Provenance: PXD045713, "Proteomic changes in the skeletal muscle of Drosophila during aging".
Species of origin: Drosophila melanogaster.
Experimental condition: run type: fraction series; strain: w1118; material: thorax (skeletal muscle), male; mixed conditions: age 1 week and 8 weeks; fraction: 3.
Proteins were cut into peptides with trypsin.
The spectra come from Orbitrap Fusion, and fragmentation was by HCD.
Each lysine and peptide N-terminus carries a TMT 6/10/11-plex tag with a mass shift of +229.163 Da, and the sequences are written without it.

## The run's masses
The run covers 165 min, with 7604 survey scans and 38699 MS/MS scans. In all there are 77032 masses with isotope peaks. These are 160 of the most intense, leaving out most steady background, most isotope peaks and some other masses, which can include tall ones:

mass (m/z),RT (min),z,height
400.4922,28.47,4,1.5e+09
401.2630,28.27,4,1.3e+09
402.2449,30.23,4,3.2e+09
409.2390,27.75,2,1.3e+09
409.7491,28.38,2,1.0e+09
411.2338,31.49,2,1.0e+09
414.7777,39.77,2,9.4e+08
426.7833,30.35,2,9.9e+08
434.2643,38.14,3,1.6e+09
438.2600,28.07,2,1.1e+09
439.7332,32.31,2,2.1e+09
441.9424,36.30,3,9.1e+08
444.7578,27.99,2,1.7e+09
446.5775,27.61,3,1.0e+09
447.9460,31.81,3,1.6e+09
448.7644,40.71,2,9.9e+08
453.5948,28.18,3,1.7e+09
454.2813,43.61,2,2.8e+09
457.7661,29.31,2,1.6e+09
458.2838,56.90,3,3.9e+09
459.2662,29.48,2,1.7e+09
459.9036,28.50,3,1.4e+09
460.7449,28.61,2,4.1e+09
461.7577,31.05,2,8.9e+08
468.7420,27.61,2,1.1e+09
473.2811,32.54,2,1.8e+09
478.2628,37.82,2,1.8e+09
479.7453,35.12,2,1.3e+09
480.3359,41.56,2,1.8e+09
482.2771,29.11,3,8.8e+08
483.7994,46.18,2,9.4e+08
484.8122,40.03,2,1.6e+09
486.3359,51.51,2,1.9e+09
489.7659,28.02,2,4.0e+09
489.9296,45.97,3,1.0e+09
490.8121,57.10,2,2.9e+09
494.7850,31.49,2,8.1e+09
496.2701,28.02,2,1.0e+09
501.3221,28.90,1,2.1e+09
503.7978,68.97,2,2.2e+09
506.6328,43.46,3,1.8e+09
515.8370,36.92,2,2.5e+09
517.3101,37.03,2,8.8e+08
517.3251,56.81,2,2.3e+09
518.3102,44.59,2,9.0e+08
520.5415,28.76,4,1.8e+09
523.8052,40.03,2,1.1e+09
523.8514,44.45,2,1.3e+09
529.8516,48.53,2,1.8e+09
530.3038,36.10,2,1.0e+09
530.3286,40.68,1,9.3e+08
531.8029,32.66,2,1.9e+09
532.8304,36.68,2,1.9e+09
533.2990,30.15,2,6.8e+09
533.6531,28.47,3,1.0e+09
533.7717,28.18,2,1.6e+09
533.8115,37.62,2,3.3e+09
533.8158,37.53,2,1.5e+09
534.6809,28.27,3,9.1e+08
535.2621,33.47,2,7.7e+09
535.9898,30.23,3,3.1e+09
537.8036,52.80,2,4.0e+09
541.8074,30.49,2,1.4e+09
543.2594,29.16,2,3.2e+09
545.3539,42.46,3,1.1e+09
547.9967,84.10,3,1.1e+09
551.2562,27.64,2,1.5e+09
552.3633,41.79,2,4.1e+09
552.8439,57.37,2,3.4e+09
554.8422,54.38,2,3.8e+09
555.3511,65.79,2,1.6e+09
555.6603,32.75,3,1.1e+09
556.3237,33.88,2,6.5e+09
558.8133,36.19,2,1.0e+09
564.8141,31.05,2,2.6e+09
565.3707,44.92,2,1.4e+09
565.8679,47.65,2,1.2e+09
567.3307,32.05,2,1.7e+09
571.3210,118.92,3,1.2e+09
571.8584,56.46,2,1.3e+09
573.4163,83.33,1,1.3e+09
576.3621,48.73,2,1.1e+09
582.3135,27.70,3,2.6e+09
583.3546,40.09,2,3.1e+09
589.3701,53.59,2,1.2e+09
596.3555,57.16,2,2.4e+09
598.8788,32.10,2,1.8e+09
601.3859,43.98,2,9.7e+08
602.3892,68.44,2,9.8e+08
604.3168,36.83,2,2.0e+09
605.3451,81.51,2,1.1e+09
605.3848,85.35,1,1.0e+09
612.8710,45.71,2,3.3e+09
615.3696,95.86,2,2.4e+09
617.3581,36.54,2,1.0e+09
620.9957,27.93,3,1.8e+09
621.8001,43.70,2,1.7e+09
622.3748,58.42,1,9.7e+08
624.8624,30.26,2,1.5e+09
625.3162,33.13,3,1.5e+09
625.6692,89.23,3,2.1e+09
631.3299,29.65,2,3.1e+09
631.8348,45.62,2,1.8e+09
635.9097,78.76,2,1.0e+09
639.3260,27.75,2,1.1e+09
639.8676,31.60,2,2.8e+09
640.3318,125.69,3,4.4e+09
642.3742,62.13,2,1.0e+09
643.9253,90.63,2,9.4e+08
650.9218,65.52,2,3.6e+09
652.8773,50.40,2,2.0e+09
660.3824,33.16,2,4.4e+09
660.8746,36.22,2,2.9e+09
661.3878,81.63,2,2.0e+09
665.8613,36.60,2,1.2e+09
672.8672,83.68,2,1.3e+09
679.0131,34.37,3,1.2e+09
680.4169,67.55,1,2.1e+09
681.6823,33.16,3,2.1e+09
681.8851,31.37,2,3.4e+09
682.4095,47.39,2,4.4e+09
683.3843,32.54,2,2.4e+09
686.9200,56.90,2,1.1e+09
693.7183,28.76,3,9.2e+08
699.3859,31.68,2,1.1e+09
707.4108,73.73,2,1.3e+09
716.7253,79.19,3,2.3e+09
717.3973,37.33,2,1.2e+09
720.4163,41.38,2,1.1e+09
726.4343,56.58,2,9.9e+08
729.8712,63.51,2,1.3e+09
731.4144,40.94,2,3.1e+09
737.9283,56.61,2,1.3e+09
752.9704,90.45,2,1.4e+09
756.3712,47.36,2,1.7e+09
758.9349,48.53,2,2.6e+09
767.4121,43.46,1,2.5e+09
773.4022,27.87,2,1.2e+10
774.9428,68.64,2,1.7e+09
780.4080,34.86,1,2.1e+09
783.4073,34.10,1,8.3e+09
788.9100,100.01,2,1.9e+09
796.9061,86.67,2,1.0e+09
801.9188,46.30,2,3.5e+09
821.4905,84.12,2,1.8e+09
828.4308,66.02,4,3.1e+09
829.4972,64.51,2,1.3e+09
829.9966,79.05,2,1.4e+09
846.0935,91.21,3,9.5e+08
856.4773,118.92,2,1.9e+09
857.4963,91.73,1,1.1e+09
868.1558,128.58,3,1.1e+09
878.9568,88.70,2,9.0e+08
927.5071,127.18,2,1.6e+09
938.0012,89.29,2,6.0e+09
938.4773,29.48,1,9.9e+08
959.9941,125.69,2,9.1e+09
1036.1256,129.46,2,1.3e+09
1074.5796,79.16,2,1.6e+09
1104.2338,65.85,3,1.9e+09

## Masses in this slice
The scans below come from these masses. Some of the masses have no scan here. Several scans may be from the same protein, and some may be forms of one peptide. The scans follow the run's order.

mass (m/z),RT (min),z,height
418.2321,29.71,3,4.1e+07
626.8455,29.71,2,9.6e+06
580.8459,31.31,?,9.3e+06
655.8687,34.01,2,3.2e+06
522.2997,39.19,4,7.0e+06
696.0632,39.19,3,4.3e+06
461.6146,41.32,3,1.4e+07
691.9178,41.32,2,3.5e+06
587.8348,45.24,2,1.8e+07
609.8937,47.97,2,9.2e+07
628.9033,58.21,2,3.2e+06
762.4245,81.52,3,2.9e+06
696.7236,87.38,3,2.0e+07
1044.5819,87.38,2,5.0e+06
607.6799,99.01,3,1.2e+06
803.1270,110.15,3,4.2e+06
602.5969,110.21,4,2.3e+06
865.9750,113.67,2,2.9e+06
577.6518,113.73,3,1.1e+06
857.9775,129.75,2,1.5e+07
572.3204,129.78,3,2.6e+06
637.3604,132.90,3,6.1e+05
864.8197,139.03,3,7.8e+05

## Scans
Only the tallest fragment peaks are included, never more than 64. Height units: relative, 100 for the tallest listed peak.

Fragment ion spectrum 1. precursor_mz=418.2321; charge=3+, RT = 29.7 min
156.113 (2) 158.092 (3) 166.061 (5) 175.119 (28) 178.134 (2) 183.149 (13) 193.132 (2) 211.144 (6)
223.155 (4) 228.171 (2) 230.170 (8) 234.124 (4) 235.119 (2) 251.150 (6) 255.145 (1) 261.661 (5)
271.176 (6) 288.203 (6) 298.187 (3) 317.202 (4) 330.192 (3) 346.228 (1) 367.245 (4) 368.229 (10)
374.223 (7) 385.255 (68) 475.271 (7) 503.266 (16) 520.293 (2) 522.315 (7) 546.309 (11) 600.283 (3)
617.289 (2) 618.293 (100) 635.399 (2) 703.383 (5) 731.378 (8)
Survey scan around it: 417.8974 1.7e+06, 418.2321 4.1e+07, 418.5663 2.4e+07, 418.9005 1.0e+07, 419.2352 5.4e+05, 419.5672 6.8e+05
Suggested sequence: SGEDLHPIR (99%)
Peaks accounted for: [(158.092, "y1-NH3"), (175.119, "y1"), (183.149, "internal PI-CO"), (193.132, "y3++"), (211.144, "internal PI"), (223.155, "internal LH-CO"), (230.170, "tag ion"), (235.119, "internal HP"), (251.150, "internal LH"), (261.661, "y4++"), (271.176, "y2-NH3"), (288.203, "y2"), (317.202, "b1"), (346.228, "a2"), (367.245, "y3-H2O"), (368.229, "y3-NH3"), (374.223, "b2"), (385.255, "y3"), (475.271, "a3"), (503.266, "b3"), (522.315, "y4"), (600.283, "b4-H2O"), (618.293, "b4"), (635.399, "y5"), (703.383, "a5"), (731.378, "b5")]

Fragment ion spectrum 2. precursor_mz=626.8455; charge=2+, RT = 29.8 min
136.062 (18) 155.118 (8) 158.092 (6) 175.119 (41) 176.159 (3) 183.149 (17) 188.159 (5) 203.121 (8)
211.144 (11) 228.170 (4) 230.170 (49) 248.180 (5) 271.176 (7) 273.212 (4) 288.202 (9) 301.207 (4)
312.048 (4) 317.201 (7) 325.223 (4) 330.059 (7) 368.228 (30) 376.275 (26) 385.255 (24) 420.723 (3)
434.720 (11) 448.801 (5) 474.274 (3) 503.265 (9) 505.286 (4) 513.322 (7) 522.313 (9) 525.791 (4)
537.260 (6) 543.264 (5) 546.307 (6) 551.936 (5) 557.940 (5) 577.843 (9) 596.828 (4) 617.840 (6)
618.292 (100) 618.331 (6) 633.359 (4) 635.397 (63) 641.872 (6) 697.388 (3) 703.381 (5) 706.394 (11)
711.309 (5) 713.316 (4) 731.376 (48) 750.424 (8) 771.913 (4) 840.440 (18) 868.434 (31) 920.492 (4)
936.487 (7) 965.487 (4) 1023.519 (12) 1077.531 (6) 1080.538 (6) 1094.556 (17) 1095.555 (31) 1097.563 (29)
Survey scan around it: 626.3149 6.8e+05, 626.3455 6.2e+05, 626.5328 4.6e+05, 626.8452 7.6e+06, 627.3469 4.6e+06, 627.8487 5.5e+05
The same neutral mass as scan 1, in a different charge state and at about the same time. Shared peaks include scan 1's b3, b4, b5, y1, y2, y3, y4 and y5.
Suggested sequence: SGEDLHPIR (99%)
Peaks accounted for: [(158.092, "y1-NH3"), (175.119, "y1"), (183.149, "internal PI-CO"), (211.144, "internal PI"), (230.170, "tag ion"), (271.176, "y2-NH3"), (288.202, "y2"), (317.201, "b1"), (368.228, "y3-NH3"), (385.255, "y3"), (434.720, "b6++"), (503.265, "b3"), (505.286, "y4-NH3"), (522.313, "y4"), (617.840, "p-H2O++"), (618.292, "b4"), (618.331, "p-NH3++"), (635.397, "y5"), (703.381, "a5"), (731.376, "b5"), (750.424, "y6"), (840.440, "a6"), (868.434, "b6"), (936.487, "y8"), (965.487, "b7")]

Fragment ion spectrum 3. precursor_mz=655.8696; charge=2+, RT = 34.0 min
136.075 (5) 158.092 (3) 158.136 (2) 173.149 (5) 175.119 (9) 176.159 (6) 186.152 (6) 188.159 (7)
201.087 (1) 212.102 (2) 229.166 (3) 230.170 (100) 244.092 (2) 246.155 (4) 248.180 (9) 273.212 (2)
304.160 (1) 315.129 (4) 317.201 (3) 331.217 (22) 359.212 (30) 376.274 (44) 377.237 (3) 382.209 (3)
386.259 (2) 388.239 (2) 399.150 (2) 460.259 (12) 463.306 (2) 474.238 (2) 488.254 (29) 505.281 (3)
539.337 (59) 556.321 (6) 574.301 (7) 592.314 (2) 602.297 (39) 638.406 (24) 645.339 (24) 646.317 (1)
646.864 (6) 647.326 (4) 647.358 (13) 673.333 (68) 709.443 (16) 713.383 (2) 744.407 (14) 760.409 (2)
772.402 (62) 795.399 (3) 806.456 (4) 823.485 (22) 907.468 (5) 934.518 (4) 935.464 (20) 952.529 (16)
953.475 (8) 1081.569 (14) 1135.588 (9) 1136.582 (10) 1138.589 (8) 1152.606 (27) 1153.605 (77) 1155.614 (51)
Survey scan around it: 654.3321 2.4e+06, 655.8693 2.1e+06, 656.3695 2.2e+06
Suggested sequence: EENAVYK (95%)
Peaks accounted for: [(136.075, "immonium Y"), (230.170, "tag ion"), (244.092, "internal EN"), (315.129, "internal ENA"), (331.217, "a1"), (359.212, "b1"), (376.274, "y1"), (460.259, "a2"), (488.254, "b2"), (539.337, "y2"), (574.301, "a3"), (602.297, "b3"), (638.406, "y3"), (645.339, "a4"), (646.864, "p-H2O++"), (647.358, "p-NH3++"), (673.333, "b4"), (709.443, "y4"), (744.407, "a5"), (772.402, "b5"), (806.456, "y5-NH3"), (823.485, "y5"), (907.468, "a6"), (934.518, "y6-H2O"), (935.464, "b6"), (952.529, "y6")]

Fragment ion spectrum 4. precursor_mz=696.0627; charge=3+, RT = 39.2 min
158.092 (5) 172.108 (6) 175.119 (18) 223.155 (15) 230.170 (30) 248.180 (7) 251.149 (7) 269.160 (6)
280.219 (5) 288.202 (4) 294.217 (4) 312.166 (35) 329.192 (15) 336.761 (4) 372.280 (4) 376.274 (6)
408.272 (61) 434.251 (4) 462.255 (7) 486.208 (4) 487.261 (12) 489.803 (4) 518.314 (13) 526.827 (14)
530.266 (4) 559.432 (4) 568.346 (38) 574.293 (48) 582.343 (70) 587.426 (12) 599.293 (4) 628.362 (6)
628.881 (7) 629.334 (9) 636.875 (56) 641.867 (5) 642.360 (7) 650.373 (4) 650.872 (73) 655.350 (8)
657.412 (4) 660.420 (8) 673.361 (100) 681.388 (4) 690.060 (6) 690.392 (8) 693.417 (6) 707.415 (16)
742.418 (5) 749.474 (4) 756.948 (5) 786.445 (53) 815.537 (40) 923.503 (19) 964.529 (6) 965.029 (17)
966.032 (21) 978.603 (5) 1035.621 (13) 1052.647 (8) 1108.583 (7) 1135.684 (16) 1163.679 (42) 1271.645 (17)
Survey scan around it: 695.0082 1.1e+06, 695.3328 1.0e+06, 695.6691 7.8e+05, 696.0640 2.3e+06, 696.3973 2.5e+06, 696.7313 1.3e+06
Suggested sequence: KLDYGQHIVSGTPGR (99%)
Peaks accounted for: [(158.092, "y1-NH3"), (175.119, "y1"), (223.155, "internal HI-CO"), (230.170, "tag ion"), (251.149, "internal HI"), (294.217, "b1++"), (312.166, "y3-NH3"), (329.192, "y3"), (408.272, "b3++"), (462.255, "y9++"), (486.208, "internal YGQH"), (487.261, "y5"), (489.803, "b4++"), (518.314, "b5++"), (559.432, "a1"), (574.293, "y6"), (582.343, "b6++"), (587.426, "b1"), (641.867, "b7-H2O++"), (642.360, "b7-NH3++"), (650.872, "b7++"), (655.350, "y7-H2O"), (673.361, "y7"), (690.060, "p-H2O+++"), (690.392, "p-NH3+++"), (707.415, "b8++"), (756.948, "b9++"), (786.445, "y8"), (815.537, "b3"), (923.503, "y9"), (978.603, "b4"), (1035.621, "b5"), (1108.583, "y11"), (1135.684, "a6"), (1163.679, "b6"), (1271.645, "y12")]

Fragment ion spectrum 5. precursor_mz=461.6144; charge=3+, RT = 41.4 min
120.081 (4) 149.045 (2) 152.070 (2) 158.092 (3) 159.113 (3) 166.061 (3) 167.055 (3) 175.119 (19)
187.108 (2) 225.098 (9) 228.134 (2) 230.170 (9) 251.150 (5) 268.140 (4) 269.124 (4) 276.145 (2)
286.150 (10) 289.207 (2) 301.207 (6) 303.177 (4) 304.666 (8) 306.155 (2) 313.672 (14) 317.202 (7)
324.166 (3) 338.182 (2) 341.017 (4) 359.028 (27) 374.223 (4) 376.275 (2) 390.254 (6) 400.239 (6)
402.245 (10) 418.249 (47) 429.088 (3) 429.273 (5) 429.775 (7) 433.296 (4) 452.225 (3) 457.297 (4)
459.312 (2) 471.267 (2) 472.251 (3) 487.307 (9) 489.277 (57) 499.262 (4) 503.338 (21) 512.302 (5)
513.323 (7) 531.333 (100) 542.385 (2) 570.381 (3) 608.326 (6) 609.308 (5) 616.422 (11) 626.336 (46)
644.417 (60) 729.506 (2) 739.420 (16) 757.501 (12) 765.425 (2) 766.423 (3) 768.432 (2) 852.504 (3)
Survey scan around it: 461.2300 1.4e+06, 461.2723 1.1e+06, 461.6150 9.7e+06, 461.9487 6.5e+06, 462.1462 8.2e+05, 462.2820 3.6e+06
Suggested sequence: STLIIHSVQR (99%)
Peaks accounted for: [(158.092, "y1-NH3"), (159.113, "internal SV-CO"), (175.119, "y1"), (187.108, "internal SV"), (225.098, "internal HS"), (228.134, "internal VQ"), (230.170, "tag ion"), (251.150, "internal IH"), (286.150, "y2-NH3"), (289.207, "a1"), (303.177, "y2"), (304.666, "y5-H2O++"), (306.155, "internal HSV-H2O"), (313.672, "y5++"), (317.202, "b1"), (324.166, "internal HSV"), (338.182, "internal IHS"), (390.254, "a2"), (400.239, "b2-H2O"), (402.245, "y3"), (418.249, "b2"), (452.225, "internal HSVQ"), (471.267, "y4-H2O"), (472.251, "y4-NH3"), (489.277, "y4"), (503.338, "a3"), (513.323, "b3-H2O"), (531.333, "b3"), (608.326, "y5-H2O"), (609.308, "y5-NH3"), (616.422, "a4"), (626.336, "y5"), (644.417, "b4"), (729.506, "a5"), (739.420, "y6"), (757.501, "b5"), (852.504, "y7")]

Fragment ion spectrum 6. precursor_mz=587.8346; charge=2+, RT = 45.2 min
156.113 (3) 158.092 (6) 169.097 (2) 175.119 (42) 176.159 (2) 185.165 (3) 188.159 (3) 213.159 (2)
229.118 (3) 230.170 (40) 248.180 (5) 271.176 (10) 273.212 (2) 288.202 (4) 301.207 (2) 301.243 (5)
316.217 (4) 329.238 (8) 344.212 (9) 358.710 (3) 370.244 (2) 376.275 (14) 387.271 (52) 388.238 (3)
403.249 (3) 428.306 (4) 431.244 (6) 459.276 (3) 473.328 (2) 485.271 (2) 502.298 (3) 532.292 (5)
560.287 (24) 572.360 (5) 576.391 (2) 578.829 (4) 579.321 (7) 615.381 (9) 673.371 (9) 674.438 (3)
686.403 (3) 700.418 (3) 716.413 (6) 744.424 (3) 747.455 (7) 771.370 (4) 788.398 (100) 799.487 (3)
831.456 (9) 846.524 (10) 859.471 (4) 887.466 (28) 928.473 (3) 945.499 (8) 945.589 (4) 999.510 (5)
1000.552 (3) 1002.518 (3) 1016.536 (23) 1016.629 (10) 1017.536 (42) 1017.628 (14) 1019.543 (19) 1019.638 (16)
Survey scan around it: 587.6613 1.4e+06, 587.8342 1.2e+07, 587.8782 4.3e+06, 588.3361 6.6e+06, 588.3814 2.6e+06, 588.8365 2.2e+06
Suggested sequence: NSELDVIR (99%)
Peaks accounted for: [(158.092, "y1-NH3"), (175.119, "y1"), (185.165, "internal VI-CO"), (213.159, "internal VI"), (229.118, "internal LD"), (230.170, "tag ion"), (271.176, "y2-NH3"), (288.202, "y2"), (316.217, "a1"), (344.212, "b1"), (370.244, "y3-NH3"), (387.271, "y3"), (403.249, "a2"), (431.244, "b2"), (485.271, "y4-NH3"), (502.298, "y4"), (532.292, "a3"), (560.287, "b3"), (578.829, "p-H2O++"), (579.321, "p-NH3++"), (615.381, "y5"), (673.371, "b4"), (744.424, "y6"), (771.370, "b5-NH3"), (788.398, "b5"), (831.456, "y7"), (859.471, "a6"), (887.466, "b6"), (1000.552, "b7")]

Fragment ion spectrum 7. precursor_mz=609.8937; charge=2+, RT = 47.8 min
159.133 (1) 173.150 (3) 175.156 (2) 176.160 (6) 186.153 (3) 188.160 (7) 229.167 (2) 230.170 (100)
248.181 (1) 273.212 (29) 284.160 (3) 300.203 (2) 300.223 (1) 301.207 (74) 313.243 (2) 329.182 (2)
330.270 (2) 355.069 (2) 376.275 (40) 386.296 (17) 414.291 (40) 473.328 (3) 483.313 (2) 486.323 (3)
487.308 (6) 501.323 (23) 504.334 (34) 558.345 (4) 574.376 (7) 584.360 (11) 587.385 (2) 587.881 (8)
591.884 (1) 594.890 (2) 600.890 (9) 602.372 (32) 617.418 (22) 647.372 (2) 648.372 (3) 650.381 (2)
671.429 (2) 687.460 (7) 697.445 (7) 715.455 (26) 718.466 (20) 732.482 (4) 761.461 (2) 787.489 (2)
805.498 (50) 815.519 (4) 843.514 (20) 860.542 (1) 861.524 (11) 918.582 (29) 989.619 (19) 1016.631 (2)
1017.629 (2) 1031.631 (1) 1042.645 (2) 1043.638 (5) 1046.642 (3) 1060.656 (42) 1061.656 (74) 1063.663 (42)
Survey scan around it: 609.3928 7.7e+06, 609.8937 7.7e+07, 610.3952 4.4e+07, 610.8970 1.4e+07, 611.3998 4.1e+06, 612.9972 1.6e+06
Suggested sequence: AISTLQK (99%)
Peaks accounted for: [(230.170, "tag ion"), (273.212, "a1"), (301.207, "b1"), (376.275, "y1"), (386.296, "a2"), (414.291, "b2"), (473.328, "a3"), (483.313, "b3-H2O"), (486.323, "y2-H2O"), (487.308, "y2-NH3"), (501.323, "b3"), (504.334, "y2"), (574.376, "a4"), (584.360, "b4-H2O"), (600.890, "p-H2O++"), (602.372, "b4"), (617.418, "y3"), (687.460, "a5"), (697.445, "b5-H2O"), (715.455, "b5"), (718.466, "y4"), (787.489, "y5-H2O"), (805.498, "y5"), (815.519, "a6"), (843.514, "b6"), (918.582, "y6")]

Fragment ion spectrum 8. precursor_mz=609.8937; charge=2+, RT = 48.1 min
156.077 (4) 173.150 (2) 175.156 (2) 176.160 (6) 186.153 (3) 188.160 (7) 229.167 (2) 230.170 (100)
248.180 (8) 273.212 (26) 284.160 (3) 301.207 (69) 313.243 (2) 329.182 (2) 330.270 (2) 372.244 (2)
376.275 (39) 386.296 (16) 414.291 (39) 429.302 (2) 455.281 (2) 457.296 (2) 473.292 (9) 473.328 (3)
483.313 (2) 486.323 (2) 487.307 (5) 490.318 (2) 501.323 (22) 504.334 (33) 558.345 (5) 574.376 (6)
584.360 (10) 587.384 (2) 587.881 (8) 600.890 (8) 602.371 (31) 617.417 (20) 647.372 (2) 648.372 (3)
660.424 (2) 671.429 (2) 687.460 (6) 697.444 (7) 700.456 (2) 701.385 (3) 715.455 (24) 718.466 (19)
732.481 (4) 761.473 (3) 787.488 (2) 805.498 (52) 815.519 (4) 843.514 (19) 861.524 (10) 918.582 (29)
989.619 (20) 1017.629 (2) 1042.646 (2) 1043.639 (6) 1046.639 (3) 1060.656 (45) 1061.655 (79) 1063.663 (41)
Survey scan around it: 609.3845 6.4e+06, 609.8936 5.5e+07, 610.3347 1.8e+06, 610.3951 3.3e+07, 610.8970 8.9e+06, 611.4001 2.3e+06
The same precursor as scan 7 and at about the same time. The peaks in common include scan 7's b5, b6, y1, y2, y3, y4, y5 and y6.
Suggested sequence: AISTLQK (99%)
Peaks accounted for: [(230.170, "tag ion"), (273.212, "a1"), (301.207, "b1"), (376.275, "y1"), (386.296, "a2"), (414.291, "b2"), (473.328, "a3"), (483.313, "b3-H2O"), (486.323, "y2-H2O"), (487.307, "y2-NH3"), (501.323, "b3"), (504.334, "y2"), (574.376, "a4"), (584.360, "b4-H2O"), (600.890, "p-H2O++"), (602.371, "b4"), (617.417, "y3"), (687.460, "a5"), (697.444, "b5-H2O"), (700.456, "y4-H2O"), (715.455, "b5"), (718.466, "y4"), (787.488, "y5-H2O"), (805.498, "y5"), (815.519, "a6"), (843.514, "b6"), (918.582, "y6")]

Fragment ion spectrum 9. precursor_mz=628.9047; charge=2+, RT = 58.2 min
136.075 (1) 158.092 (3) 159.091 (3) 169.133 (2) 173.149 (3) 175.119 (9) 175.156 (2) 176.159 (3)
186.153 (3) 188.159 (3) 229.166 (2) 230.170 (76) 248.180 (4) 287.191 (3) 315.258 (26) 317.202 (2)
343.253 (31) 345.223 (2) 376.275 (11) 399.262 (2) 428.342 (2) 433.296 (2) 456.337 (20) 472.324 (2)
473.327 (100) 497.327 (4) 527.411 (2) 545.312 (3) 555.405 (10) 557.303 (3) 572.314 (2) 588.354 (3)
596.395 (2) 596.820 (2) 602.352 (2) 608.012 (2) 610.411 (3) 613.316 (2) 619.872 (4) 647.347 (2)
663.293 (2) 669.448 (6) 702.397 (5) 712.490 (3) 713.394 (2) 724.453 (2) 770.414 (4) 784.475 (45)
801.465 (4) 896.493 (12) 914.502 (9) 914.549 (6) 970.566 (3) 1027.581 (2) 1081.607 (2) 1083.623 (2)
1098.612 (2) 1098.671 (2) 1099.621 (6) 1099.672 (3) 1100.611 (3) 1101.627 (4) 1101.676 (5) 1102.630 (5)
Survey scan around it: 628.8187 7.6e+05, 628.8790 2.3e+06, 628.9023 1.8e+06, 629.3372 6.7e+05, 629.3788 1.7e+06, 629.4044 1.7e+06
Suggested sequence: ILVNDPK (99%)
Peaks accounted for: [(230.170, "tag ion"), (315.258, "a1"), (343.253, "b1"), (376.275, "y1"), (428.342, "a2"), (456.337, "b2"), (473.327, "y2"), (527.411, "a3"), (555.405, "b3"), (588.354, "y3"), (669.448, "b4"), (702.397, "y4"), (784.475, "b5"), (801.465, "y5"), (914.549, "y6")]

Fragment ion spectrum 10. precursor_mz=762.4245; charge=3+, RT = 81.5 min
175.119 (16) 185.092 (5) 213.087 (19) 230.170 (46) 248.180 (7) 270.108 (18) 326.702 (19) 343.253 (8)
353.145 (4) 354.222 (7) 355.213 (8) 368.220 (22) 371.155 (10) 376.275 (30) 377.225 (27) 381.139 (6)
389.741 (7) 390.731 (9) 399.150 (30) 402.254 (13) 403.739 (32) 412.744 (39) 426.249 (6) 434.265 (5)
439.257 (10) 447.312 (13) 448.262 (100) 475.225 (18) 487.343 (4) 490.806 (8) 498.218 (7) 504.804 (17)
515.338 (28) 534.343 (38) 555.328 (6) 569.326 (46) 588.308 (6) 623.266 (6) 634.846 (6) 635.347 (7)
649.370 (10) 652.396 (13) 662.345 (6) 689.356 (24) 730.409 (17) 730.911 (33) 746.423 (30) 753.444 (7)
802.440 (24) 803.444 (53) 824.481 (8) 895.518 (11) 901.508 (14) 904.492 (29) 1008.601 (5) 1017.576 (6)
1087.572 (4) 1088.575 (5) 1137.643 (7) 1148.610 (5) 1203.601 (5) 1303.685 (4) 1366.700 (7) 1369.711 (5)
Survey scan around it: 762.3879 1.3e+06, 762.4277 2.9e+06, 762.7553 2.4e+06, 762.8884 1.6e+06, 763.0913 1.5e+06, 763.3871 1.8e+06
Suggested sequence: TAIHTAAIEMLTGPDSAK (99%)
Peaks accounted for: [(185.092, "internal PD-CO"), (213.087, "internal PD"), (230.170, "tag ion"), (270.108, "internal GPD"), (326.702, "b4++"), (368.220, "b5-H2O++"), (371.155, "internal TGPD"), (376.275, "y1"), (377.225, "b5++"), (402.254, "b2"), (403.739, "b6-H2O++"), (412.744, "b6++"), (439.257, "b7-H2O++"), (447.312, "y2"), (448.262, "b7++"), (475.225, "internal EMLT"), (487.343, "a3"), (504.804, "b8++"), (515.338, "b3"), (534.343, "y3"), (569.326, "b9++"), (634.846, "b10++"), (635.347, "b10++ M+1"), (649.370, "y4"), (652.396, "b4"), (746.423, "y5"), (753.444, "b5"), (803.444, "y6"), (824.481, "b6"), (895.518, "b7"), (904.492, "y7"), (1008.601, "b8"), (1017.576, "y8"), (1137.643, "b9"), (1148.610, "y9")]

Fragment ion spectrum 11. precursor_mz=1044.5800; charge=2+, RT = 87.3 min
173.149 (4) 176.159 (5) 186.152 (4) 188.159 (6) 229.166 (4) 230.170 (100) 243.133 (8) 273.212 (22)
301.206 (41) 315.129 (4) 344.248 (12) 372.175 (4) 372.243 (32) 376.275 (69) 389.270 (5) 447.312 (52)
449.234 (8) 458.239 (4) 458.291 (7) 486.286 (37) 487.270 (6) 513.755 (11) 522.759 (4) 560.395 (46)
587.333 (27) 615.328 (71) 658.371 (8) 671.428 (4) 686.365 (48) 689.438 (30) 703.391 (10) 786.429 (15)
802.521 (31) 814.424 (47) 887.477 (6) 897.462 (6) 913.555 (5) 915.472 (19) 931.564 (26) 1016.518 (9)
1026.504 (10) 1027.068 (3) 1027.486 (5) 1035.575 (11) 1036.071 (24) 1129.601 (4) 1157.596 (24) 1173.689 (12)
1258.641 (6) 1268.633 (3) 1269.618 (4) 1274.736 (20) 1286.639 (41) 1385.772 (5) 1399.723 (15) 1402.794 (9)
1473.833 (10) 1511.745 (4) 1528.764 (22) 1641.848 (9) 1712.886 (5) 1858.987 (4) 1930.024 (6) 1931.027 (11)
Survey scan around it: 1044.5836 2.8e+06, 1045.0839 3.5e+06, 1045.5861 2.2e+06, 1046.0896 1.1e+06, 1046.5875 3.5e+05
Suggested sequence: AANEAQTELELELAK (99%)
Peaks accounted for: [(230.170, "tag ion"), (243.133, "internal EL"), (273.212, "a1"), (301.206, "b1"), (315.129, "internal ANE"), (344.248, "a2"), (372.175, "internal ELE"), (372.243, "b2"), (376.275, "y1"), (447.312, "y2"), (458.291, "a3"), (486.286, "b3"), (560.395, "y3"), (587.333, "a4"), (615.328, "b4"), (658.371, "a5"), (671.428, "y4-H2O"), (686.365, "b5"), (689.438, "y4"), (786.429, "a6"), (802.521, "y5"), (814.424, "b6"), (887.477, "a7"), (897.462, "b7-H2O"), (913.555, "y6-H2O"), (915.472, "b7"), (931.564, "y6"), (1026.504, "b8-H2O"), (1027.486, "b8-NH3"), (1035.575, "p-H2O++"), (1036.071, "p-NH3++"), (1129.601, "a9"), (1157.596, "b9"), (1173.689, "y8"), (1258.641, "a10"), (1268.633, "b10-H2O"), (1269.618, "b10-NH3"), (1274.736, "y9"), (1286.639, "b10"), (1385.772, "y10-NH3"), (1399.723, "b11"), (1402.794, "y10"), (1473.833, "y11"), (1511.745, "b12-NH3"), (1528.764, "b12"), (1641.848, "b13"), (1712.886, "b14")]

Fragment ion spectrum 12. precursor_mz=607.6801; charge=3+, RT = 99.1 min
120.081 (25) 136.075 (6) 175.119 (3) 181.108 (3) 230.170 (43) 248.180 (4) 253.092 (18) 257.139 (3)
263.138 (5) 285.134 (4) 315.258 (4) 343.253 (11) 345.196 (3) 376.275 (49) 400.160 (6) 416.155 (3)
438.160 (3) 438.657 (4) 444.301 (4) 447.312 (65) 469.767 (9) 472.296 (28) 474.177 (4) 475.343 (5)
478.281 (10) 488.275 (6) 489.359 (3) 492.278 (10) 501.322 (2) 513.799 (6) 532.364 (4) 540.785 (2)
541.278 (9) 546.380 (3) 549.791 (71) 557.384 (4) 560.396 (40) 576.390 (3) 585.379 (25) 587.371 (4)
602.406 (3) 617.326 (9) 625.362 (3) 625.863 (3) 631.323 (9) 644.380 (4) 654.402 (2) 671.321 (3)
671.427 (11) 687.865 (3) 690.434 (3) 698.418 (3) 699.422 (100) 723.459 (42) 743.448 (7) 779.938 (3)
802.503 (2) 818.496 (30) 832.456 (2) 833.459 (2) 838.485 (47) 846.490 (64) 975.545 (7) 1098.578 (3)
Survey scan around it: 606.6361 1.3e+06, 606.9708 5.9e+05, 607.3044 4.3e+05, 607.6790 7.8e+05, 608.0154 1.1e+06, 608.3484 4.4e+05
Suggested sequence: LELNFHDYLAK (99%)
Peaks accounted for: [(120.081, "immonium F"), (136.075, "immonium Y"), (230.170, "tag ion"), (253.092, "internal HD"), (257.139, "internal FH-CO"), (285.134, "internal FH"), (315.258, "a1"), (343.253, "b1"), (376.275, "y1"), (400.160, "internal FHD"), (416.155, "internal HDY"), (444.301, "a2"), (447.312, "y2"), (472.296, "b2"), (488.275, "y6++"), (492.278, "b6++"), (540.785, "b7-H2O++"), (541.278, "b7-NH3++"), (549.791, "b7++"), (557.384, "a3"), (560.396, "y3"), (585.379, "b3"), (631.323, "b8++"), (671.427, "a4"), (687.865, "b9++"), (699.422, "b4"), (723.459, "y4"), (818.496, "a5"), (838.485, "y5"), (846.490, "b5"), (975.545, "y6"), (1098.578, "b7")]

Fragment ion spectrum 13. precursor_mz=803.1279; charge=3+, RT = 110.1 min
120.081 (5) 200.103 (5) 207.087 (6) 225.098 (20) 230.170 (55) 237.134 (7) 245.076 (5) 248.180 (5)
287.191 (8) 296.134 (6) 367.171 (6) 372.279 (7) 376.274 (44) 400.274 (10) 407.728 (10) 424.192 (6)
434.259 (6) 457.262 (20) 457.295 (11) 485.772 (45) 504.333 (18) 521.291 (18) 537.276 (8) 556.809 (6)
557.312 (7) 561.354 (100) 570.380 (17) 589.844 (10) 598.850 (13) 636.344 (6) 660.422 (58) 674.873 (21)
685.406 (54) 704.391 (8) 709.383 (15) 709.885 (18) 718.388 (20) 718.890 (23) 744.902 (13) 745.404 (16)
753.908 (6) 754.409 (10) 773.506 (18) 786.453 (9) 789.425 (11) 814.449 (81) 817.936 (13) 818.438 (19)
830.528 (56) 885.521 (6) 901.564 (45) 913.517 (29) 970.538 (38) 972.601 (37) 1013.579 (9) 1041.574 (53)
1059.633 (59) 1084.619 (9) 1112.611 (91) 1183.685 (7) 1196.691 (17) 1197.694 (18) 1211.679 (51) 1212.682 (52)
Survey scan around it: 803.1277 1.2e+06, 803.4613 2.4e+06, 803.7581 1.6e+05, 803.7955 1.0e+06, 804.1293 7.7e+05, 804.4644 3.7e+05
Suggested sequence: GLGLDEVGAAVHSAAGLVGQK (99%)
Peaks accounted for: [(200.103, "internal GAA"), (207.087, "internal HS-H2O"), (225.098, "internal HS"), (230.170, "tag ion"), (237.134, "internal VH"), (245.076, "internal DE"), (287.191, "b1"), (296.134, "internal HSA"), (367.171, "internal HSAA"), (372.279, "a2"), (376.274, "y1"), (400.274, "b2"), (457.295, "b3"), (504.333, "y2"), (561.354, "y3"), (570.380, "b4"), (589.844, "y10-H2O++"), (598.850, "y10++"), (660.422, "y4"), (674.873, "b12++"), (685.406, "b5"), (709.383, "b13-H2O++"), (709.885, "b13-H2O++ M+1"), (718.388, "b13++"), (718.890, "b13++ M+1"), (744.902, "b14-H2O++"), (745.404, "b14-H2O++ M+1"), (753.908, "b14++"), (754.409, "b14++ M+1"), (773.506, "y5"), (786.453, "a6"), (789.425, "b15++"), (814.449, "b6"), (817.936, "b16++"), (818.438, "b16++ M+1"), (830.528, "y6"), (885.521, "a7"), (901.564, "y7"), (913.517, "b7"), (970.538, "b8"), (972.601, "y8"), (1013.579, "a9"), (1041.574, "b9"), (1059.633, "y9"), (1084.619, "a10"), (1112.611, "b10"), (1183.685, "a11"), (1196.691, "y10"), (1197.694, "y10 M+1"), (1211.679, "b11"), (1212.682, "b11 M+1")]

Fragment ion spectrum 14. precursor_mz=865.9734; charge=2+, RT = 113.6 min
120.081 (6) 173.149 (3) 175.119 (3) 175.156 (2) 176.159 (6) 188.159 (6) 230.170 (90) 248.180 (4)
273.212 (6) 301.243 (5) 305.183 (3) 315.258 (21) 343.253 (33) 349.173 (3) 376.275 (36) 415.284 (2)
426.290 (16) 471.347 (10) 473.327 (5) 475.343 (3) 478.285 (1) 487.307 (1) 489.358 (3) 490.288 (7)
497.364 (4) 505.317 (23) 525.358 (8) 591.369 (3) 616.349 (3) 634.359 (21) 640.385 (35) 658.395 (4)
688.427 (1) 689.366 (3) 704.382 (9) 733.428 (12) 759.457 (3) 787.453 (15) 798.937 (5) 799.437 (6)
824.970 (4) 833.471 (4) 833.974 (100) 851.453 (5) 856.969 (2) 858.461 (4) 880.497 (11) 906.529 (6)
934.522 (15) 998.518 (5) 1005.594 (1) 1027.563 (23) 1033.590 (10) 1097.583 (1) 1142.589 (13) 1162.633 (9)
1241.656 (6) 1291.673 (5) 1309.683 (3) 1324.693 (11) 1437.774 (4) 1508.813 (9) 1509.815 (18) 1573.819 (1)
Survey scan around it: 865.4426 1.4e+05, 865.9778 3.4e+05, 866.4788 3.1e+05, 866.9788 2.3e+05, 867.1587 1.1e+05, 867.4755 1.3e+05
Suggested sequence: LM(+15.99)VDFFVEEK (99%)
Peaks accounted for: [(120.081, "immonium F"), (230.170, "tag ion"), (315.258, "a1"), (343.253, "b1"), (376.275, "y1"), (426.290, "b2-CH4SO"), (487.307, "y2-H2O"), (490.288, "b2"), (505.317, "y2"), (525.358, "b3-CH4SO"), (616.349, "y3-H2O"), (634.359, "y3"), (640.385, "b4-CH4SO"), (704.382, "b4"), (733.428, "y4"), (787.453, "b5-CH4SO"), (833.974, "p-CH4SO++"), (851.453, "b5"), (856.969, "p-H2O++"), (880.497, "y5"), (934.522, "b6-CH4SO"), (998.518, "b6"), (1027.563, "y6"), (1033.590, "b7-CH4SO"), (1097.583, "b7"), (1142.589, "y7"), (1162.633, "b8-CH4SO"), (1241.656, "y8"), (1291.673, "b9-CH4SO"), (1324.693, "y9-CH4SO")]

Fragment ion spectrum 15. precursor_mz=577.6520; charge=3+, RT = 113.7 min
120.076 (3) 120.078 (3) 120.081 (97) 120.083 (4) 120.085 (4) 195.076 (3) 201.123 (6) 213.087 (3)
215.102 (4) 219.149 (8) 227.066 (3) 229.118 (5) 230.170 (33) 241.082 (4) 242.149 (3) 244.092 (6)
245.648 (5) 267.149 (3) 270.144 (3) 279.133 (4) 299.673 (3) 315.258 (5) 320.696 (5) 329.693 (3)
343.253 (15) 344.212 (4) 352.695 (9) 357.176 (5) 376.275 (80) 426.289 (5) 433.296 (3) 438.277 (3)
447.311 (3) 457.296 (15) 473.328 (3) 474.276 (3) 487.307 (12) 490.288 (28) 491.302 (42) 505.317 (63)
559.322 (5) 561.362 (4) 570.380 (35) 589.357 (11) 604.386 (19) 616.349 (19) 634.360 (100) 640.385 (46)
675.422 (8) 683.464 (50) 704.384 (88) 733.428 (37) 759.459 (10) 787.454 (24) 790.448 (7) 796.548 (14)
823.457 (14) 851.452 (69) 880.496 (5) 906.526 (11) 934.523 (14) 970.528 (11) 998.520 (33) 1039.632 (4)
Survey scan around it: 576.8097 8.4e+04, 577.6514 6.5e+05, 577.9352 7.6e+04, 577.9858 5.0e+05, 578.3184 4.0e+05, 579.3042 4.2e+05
The same neutral mass as scan 14, in a different charge state and at about the same time. Shared peaks include that scan's b4, b5, b6, y1, y2, y3, y4 and y5.
Suggested sequence: LM(+15.99)VDFFVEEK (99%)
Peaks accounted for: [(120.081, "immonium F"), (201.123, "internal VE-CO"), (215.102, "internal VD"), (229.118, "internal VE"), (230.170, "tag ion"), (315.258, "a1"), (343.253, "b1"), (376.275, "y1"), (426.289, "b2-CH4SO"), (487.307, "y2-H2O"), (490.288, "b2"), (505.317, "y2"), (561.362, "a3"), (589.357, "b3"), (616.349, "y3-H2O"), (634.360, "y3"), (640.385, "b4-CH4SO"), (704.384, "b4"), (733.428, "y4"), (787.454, "b5-CH4SO"), (823.457, "a5"), (851.452, "b5"), (880.496, "y5"), (934.523, "b6-CH4SO"), (970.528, "a6"), (998.520, "b6")]

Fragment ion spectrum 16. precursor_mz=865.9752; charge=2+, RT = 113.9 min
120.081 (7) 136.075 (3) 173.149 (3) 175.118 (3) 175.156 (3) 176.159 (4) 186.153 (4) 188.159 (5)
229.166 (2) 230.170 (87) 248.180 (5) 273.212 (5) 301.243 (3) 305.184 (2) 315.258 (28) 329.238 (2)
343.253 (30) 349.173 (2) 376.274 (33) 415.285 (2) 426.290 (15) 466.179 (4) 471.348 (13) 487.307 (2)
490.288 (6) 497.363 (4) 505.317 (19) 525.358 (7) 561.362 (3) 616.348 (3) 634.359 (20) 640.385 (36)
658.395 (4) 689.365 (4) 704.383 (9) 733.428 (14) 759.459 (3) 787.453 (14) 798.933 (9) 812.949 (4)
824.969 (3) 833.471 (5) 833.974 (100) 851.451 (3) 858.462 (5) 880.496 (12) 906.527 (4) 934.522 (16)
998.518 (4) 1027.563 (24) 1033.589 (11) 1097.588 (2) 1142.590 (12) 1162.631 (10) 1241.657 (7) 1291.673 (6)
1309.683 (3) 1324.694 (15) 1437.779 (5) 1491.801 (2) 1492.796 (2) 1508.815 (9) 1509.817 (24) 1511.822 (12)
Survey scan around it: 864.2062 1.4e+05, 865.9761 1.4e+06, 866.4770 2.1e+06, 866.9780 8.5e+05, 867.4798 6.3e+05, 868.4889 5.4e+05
Same neutral mass as scan 15, at another charge and at about the same time. The peaks in common include scan 15's b4, b5, b6, y1, y2, y3, y4 and y5.
Suggested sequence: LM(+15.99)VDFFVEEK (99%)
Peaks accounted for: [(120.081, "immonium F"), (230.170, "tag ion"), (315.258, "a1"), (343.253, "b1"), (376.274, "y1"), (426.290, "b2-CH4SO"), (487.307, "y2-H2O"), (490.288, "b2"), (505.317, "y2"), (525.358, "b3-CH4SO"), (561.362, "a3"), (616.348, "y3-H2O"), (634.359, "y3"), (640.385, "b4-CH4SO"), (704.383, "b4"), (733.428, "y4"), (787.453, "b5-CH4SO"), (833.974, "p-CH4SO++"), (851.451, "b5"), (880.496, "y5"), (934.522, "b6-CH4SO"), (998.518, "b6"), (1027.563, "y6"), (1033.589, "b7-CH4SO"), (1097.588, "b7"), (1142.590, "y7"), (1162.631, "b8-CH4SO"), (1241.657, "y8"), (1291.673, "b9-CH4SO"), (1324.694, "y9-CH4SO")]

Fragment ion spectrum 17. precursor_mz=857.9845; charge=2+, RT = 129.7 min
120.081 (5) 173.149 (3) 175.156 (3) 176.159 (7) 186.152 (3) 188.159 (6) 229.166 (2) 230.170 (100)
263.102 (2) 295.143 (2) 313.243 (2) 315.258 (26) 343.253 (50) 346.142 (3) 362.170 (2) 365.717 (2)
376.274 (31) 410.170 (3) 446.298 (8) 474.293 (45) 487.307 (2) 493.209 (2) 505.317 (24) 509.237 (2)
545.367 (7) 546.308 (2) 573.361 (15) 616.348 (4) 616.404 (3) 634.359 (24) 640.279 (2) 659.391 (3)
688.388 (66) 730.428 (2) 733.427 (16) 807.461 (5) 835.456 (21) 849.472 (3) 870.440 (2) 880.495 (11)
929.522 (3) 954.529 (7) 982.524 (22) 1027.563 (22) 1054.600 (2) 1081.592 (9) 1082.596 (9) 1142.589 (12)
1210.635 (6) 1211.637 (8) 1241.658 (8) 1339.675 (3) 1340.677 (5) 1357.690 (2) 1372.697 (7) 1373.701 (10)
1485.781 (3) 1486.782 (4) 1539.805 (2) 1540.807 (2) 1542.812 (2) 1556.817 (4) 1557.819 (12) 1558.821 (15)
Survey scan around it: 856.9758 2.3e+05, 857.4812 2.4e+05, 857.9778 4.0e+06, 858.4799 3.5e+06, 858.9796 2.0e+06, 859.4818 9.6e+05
Compared with scan 14, the neutral mass is about 15.98 Da lighter. Shared peaks include scan 14's y1, y2, y3, y4, y5, y6, y7 and y8. Shifted by that mass: that scan's b4 to 688.388, b5 to 835.456, b6 to 982.524, b7 to 1081.592.
Suggested sequence: LMVDFFVEEK (90%)
Peaks accounted for: [(120.081, "immonium F"), (230.170, "tag ion"), (263.102, "internal DF"), (295.143, "internal FF"), (315.258, "a1"), (343.253, "b1"), (346.142, "internal MVD"), (362.170, "internal VDF"), (376.274, "y1"), (410.170, "internal DFF"), (446.298, "a2"), (474.293, "b2"), (487.307, "y2-H2O"), (493.209, "internal MVDF"), (505.317, "y2"), (509.237, "internal VDFF"), (545.367, "a3"), (573.361, "b3"), (616.348, "y3-H2O"), (634.359, "y3"), (688.388, "b4"), (733.427, "y4"), (807.461, "a5"), (835.456, "b5"), (880.495, "y5"), (954.529, "a6"), (982.524, "b6"), (1027.563, "y6"), (1081.592, "b7"), (1082.596, "b7 M+1"), (1142.589, "y7"), (1210.635, "b8"), (1211.637, "b8 M+1"), (1241.658, "y8"), (1339.675, "b9"), (1340.677, "b9 M+1"), (1372.697, "y9"), (1373.701, "y9 M+1")]

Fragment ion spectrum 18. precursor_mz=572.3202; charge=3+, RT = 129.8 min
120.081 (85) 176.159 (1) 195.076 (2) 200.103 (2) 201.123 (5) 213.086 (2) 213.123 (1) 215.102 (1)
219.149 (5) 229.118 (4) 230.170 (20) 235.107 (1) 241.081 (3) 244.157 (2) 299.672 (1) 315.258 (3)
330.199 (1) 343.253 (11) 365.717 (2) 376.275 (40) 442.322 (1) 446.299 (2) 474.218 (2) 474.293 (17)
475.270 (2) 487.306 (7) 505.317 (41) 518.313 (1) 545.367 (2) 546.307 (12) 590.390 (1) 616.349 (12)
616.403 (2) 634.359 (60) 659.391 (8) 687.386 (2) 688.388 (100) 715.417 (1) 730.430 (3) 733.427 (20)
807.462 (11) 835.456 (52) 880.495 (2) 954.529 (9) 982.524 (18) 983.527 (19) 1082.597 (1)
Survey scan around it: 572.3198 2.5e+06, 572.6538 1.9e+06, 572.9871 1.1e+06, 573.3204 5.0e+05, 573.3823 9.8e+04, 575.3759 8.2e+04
Same neutral mass as scan 17, at another charge and at about the same time. Recurring here: scan 17's b4, b5, b6, y1, y2, y3, y4 and y5.
Suggested sequence: LMVDFFVEEK (99%)
Peaks accounted for: [(120.081, "immonium F"), (201.123, "internal VE-CO"), (215.102, "internal VD"), (229.118, "internal VE"), (230.170, "tag ion"), (244.157, "y2-H2O++"), (315.258, "a1"), (343.253, "b1"), (376.275, "y1"), (446.299, "a2"), (474.293, "b2"), (487.306, "y2-H2O"), (505.317, "y2"), (545.367, "a3"), (616.349, "y3-H2O"), (634.359, "y3"), (688.388, "b4"), (715.417, "y4-H2O"), (733.427, "y4"), (807.462, "a5"), (835.456, "b5"), (880.495, "y5"), (954.529, "a6"), (982.524, "b6"), (983.527, "b6 M+1")]

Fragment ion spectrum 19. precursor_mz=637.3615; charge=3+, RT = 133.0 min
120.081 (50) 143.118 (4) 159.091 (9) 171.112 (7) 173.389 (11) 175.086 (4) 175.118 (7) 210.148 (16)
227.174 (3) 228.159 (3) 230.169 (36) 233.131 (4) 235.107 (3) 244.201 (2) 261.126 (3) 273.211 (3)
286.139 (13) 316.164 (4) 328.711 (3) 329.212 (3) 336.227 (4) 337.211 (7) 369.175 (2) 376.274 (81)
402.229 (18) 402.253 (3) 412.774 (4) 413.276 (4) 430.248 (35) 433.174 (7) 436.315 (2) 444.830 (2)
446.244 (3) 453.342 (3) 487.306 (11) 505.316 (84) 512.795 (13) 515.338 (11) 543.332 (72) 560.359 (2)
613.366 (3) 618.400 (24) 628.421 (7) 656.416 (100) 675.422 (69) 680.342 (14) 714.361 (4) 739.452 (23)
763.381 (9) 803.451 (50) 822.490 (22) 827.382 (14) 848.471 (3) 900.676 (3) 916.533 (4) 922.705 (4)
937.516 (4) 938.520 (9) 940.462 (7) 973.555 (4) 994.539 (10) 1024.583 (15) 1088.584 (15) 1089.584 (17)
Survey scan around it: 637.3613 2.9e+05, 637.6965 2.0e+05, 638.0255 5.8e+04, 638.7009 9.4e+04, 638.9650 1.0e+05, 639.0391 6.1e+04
Suggested sequence: AELLM(+15.99)LGDFGLEK (99%)
Peaks accounted for: [(120.081, "immonium F"), (143.118, "internal LG-CO"), (171.112, "internal LG"), (227.174, "internal LL"), (230.169, "tag ion"), (233.131, "internal LM(+15.99)-CO"), (261.126, "internal LM(+15.99)"), (273.211, "a1"), (286.139, "internal LGD"), (329.212, "y4-H2O++"), (376.274, "y1"), (402.253, "a2"), (430.248, "b2"), (433.174, "internal M(+15.99)LGD"), (487.306, "y2-H2O"), (505.316, "y2"), (515.338, "a3"), (543.332, "b3"), (618.400, "y3"), (628.421, "a4"), (656.416, "b4"), (675.422, "y4"), (739.452, "b5-CH4SO"), (803.451, "b5"), (822.490, "y5"), (916.533, "b6"), (937.516, "y6"), (973.555, "b7"), (994.539, "y7"), (1024.583, "b8-CH4SO"), (1088.584, "b8"), (1089.584, "b8 M+1")]

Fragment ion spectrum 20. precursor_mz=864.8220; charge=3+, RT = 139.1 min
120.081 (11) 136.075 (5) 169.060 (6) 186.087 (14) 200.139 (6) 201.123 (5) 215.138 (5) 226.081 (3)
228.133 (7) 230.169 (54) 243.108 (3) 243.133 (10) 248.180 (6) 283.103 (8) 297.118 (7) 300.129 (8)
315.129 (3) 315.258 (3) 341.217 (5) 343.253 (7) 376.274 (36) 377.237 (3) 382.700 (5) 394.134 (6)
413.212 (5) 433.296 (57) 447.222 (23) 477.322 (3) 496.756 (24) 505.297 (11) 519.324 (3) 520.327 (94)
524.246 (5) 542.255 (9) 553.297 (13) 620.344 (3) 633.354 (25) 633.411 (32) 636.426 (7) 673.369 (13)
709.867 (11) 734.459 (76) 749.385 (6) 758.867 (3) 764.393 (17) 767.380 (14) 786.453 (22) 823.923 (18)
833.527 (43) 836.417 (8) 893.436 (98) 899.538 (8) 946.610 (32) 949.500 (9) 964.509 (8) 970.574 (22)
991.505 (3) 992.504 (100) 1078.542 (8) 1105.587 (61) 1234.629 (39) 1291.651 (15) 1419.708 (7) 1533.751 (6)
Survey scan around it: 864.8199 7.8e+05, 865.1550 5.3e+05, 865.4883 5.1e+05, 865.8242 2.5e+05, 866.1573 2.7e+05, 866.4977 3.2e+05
Suggested sequence: FQQMEVLEGQNILVTISGK (99%)
Peaks accounted for: [(120.081, "immonium F"), (186.087, "internal GQ"), (200.139, "internal NI-CO"), (201.123, "internal VT"), (215.138, "internal TI"), (228.133, "internal NI"), (230.169, "tag ion"), (243.108, "internal QN"), (243.133, "internal LE"), (297.118, "internal EGQ-H2O"), (300.129, "internal GQN"), (315.129, "internal EGQ"), (341.217, "internal NIL"), (376.274, "y1"), (377.237, "b1"), (413.212, "internal GQNI"), (433.296, "y2"), (505.297, "b2"), (520.327, "y3"), (633.354, "b3"), (633.411, "y4"), (734.459, "y5"), (764.393, "b4"), (833.527, "y6"), (893.436, "b5"), (946.610, "y7"), (964.509, "a6"), (992.504, "b6"), (1105.587, "b7"), (1234.629, "b8"), (1291.651, "b9"), (1419.708, "b10"), (1533.751, "b11")]

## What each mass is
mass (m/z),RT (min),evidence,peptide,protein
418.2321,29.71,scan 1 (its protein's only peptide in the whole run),SGEDLHPIR,l(2)37Bb (rests on one peptide)
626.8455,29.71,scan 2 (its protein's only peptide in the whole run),SGEDLHPIR,l(2)37Bb (rests on one peptide)
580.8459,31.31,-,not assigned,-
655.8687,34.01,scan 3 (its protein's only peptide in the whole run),EENAVYK,RH14937p (Q9VA92) (rests on one peptide)
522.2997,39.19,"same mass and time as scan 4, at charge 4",KLDYGQHIVSGTPGR,CG7483
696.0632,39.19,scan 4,KLDYGQHIVSGTPGR,CG7483
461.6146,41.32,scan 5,STLIIHSVQR,"Uncharacterized protein, isoform T (B7YZL3)"
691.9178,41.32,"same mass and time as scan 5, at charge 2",STLIIHSVQR,"Uncharacterized protein, isoform T (B7YZL3)"
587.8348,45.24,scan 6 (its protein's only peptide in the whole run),NSELDVIR,Gp150 (rests on one peptide)
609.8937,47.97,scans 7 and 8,AISTLQK,primo-1
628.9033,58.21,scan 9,ILVNDPK,cype
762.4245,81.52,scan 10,TAIHTAAIEMLTGPDSAK,Hsdl2
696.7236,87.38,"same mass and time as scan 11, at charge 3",AANEAQTELELELAK,"Uncharacterized protein, isoform T (B7YZL3)"
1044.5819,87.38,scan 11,AANEAQTELELELAK,"Uncharacterized protein, isoform T (B7YZL3)"
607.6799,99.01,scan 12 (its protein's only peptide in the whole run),LELNFHDYLAK,JMJD4 (rests on one peptide)
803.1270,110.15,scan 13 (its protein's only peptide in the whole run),GLGLDEVGAAVHSAAGLVGQK,pont (rests on one peptide)
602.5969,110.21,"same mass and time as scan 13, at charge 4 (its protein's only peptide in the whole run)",GLGLDEVGAAVHSAAGLVGQK,pont (rests on one peptide)
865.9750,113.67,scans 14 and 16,LM(+15.99)VDFFVEEK,Hsdl2
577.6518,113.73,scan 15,LM(+15.99)VDFFVEEK,Hsdl2
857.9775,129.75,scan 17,LMVDFFVEEK,Hsdl2
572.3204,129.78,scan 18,LMVDFFVEEK,Hsdl2
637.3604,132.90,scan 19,AELLM(+15.99)LGDFGLEK,primo-1
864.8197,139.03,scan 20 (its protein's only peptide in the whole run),FQQMEVLEGQNILVTISGK,msn (rests on one peptide)

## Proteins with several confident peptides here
- Scans 5 and 11: 2 peptides of Uncharacterized protein, isoform T (10737, B7YZL3). These scans cover residues 569-578 and 616-630 of its 955 residues.
- Scans 7, 8 and 19: 2 peptides of Low molecular weight phosphotyrosine protein phosphatase 1 (primo-1, P82890). These scans cover residues 55-61 and 105-117 of its 155 residues.
- Scans 10, 14, 15, 16, 17 and 18: 2 peptides of Hydroxysteroid dehydrogenase-like protein 2 (Hsdl2, Q9VB10). These scans cover residues 199-216 and 271-280 of its 412 residues.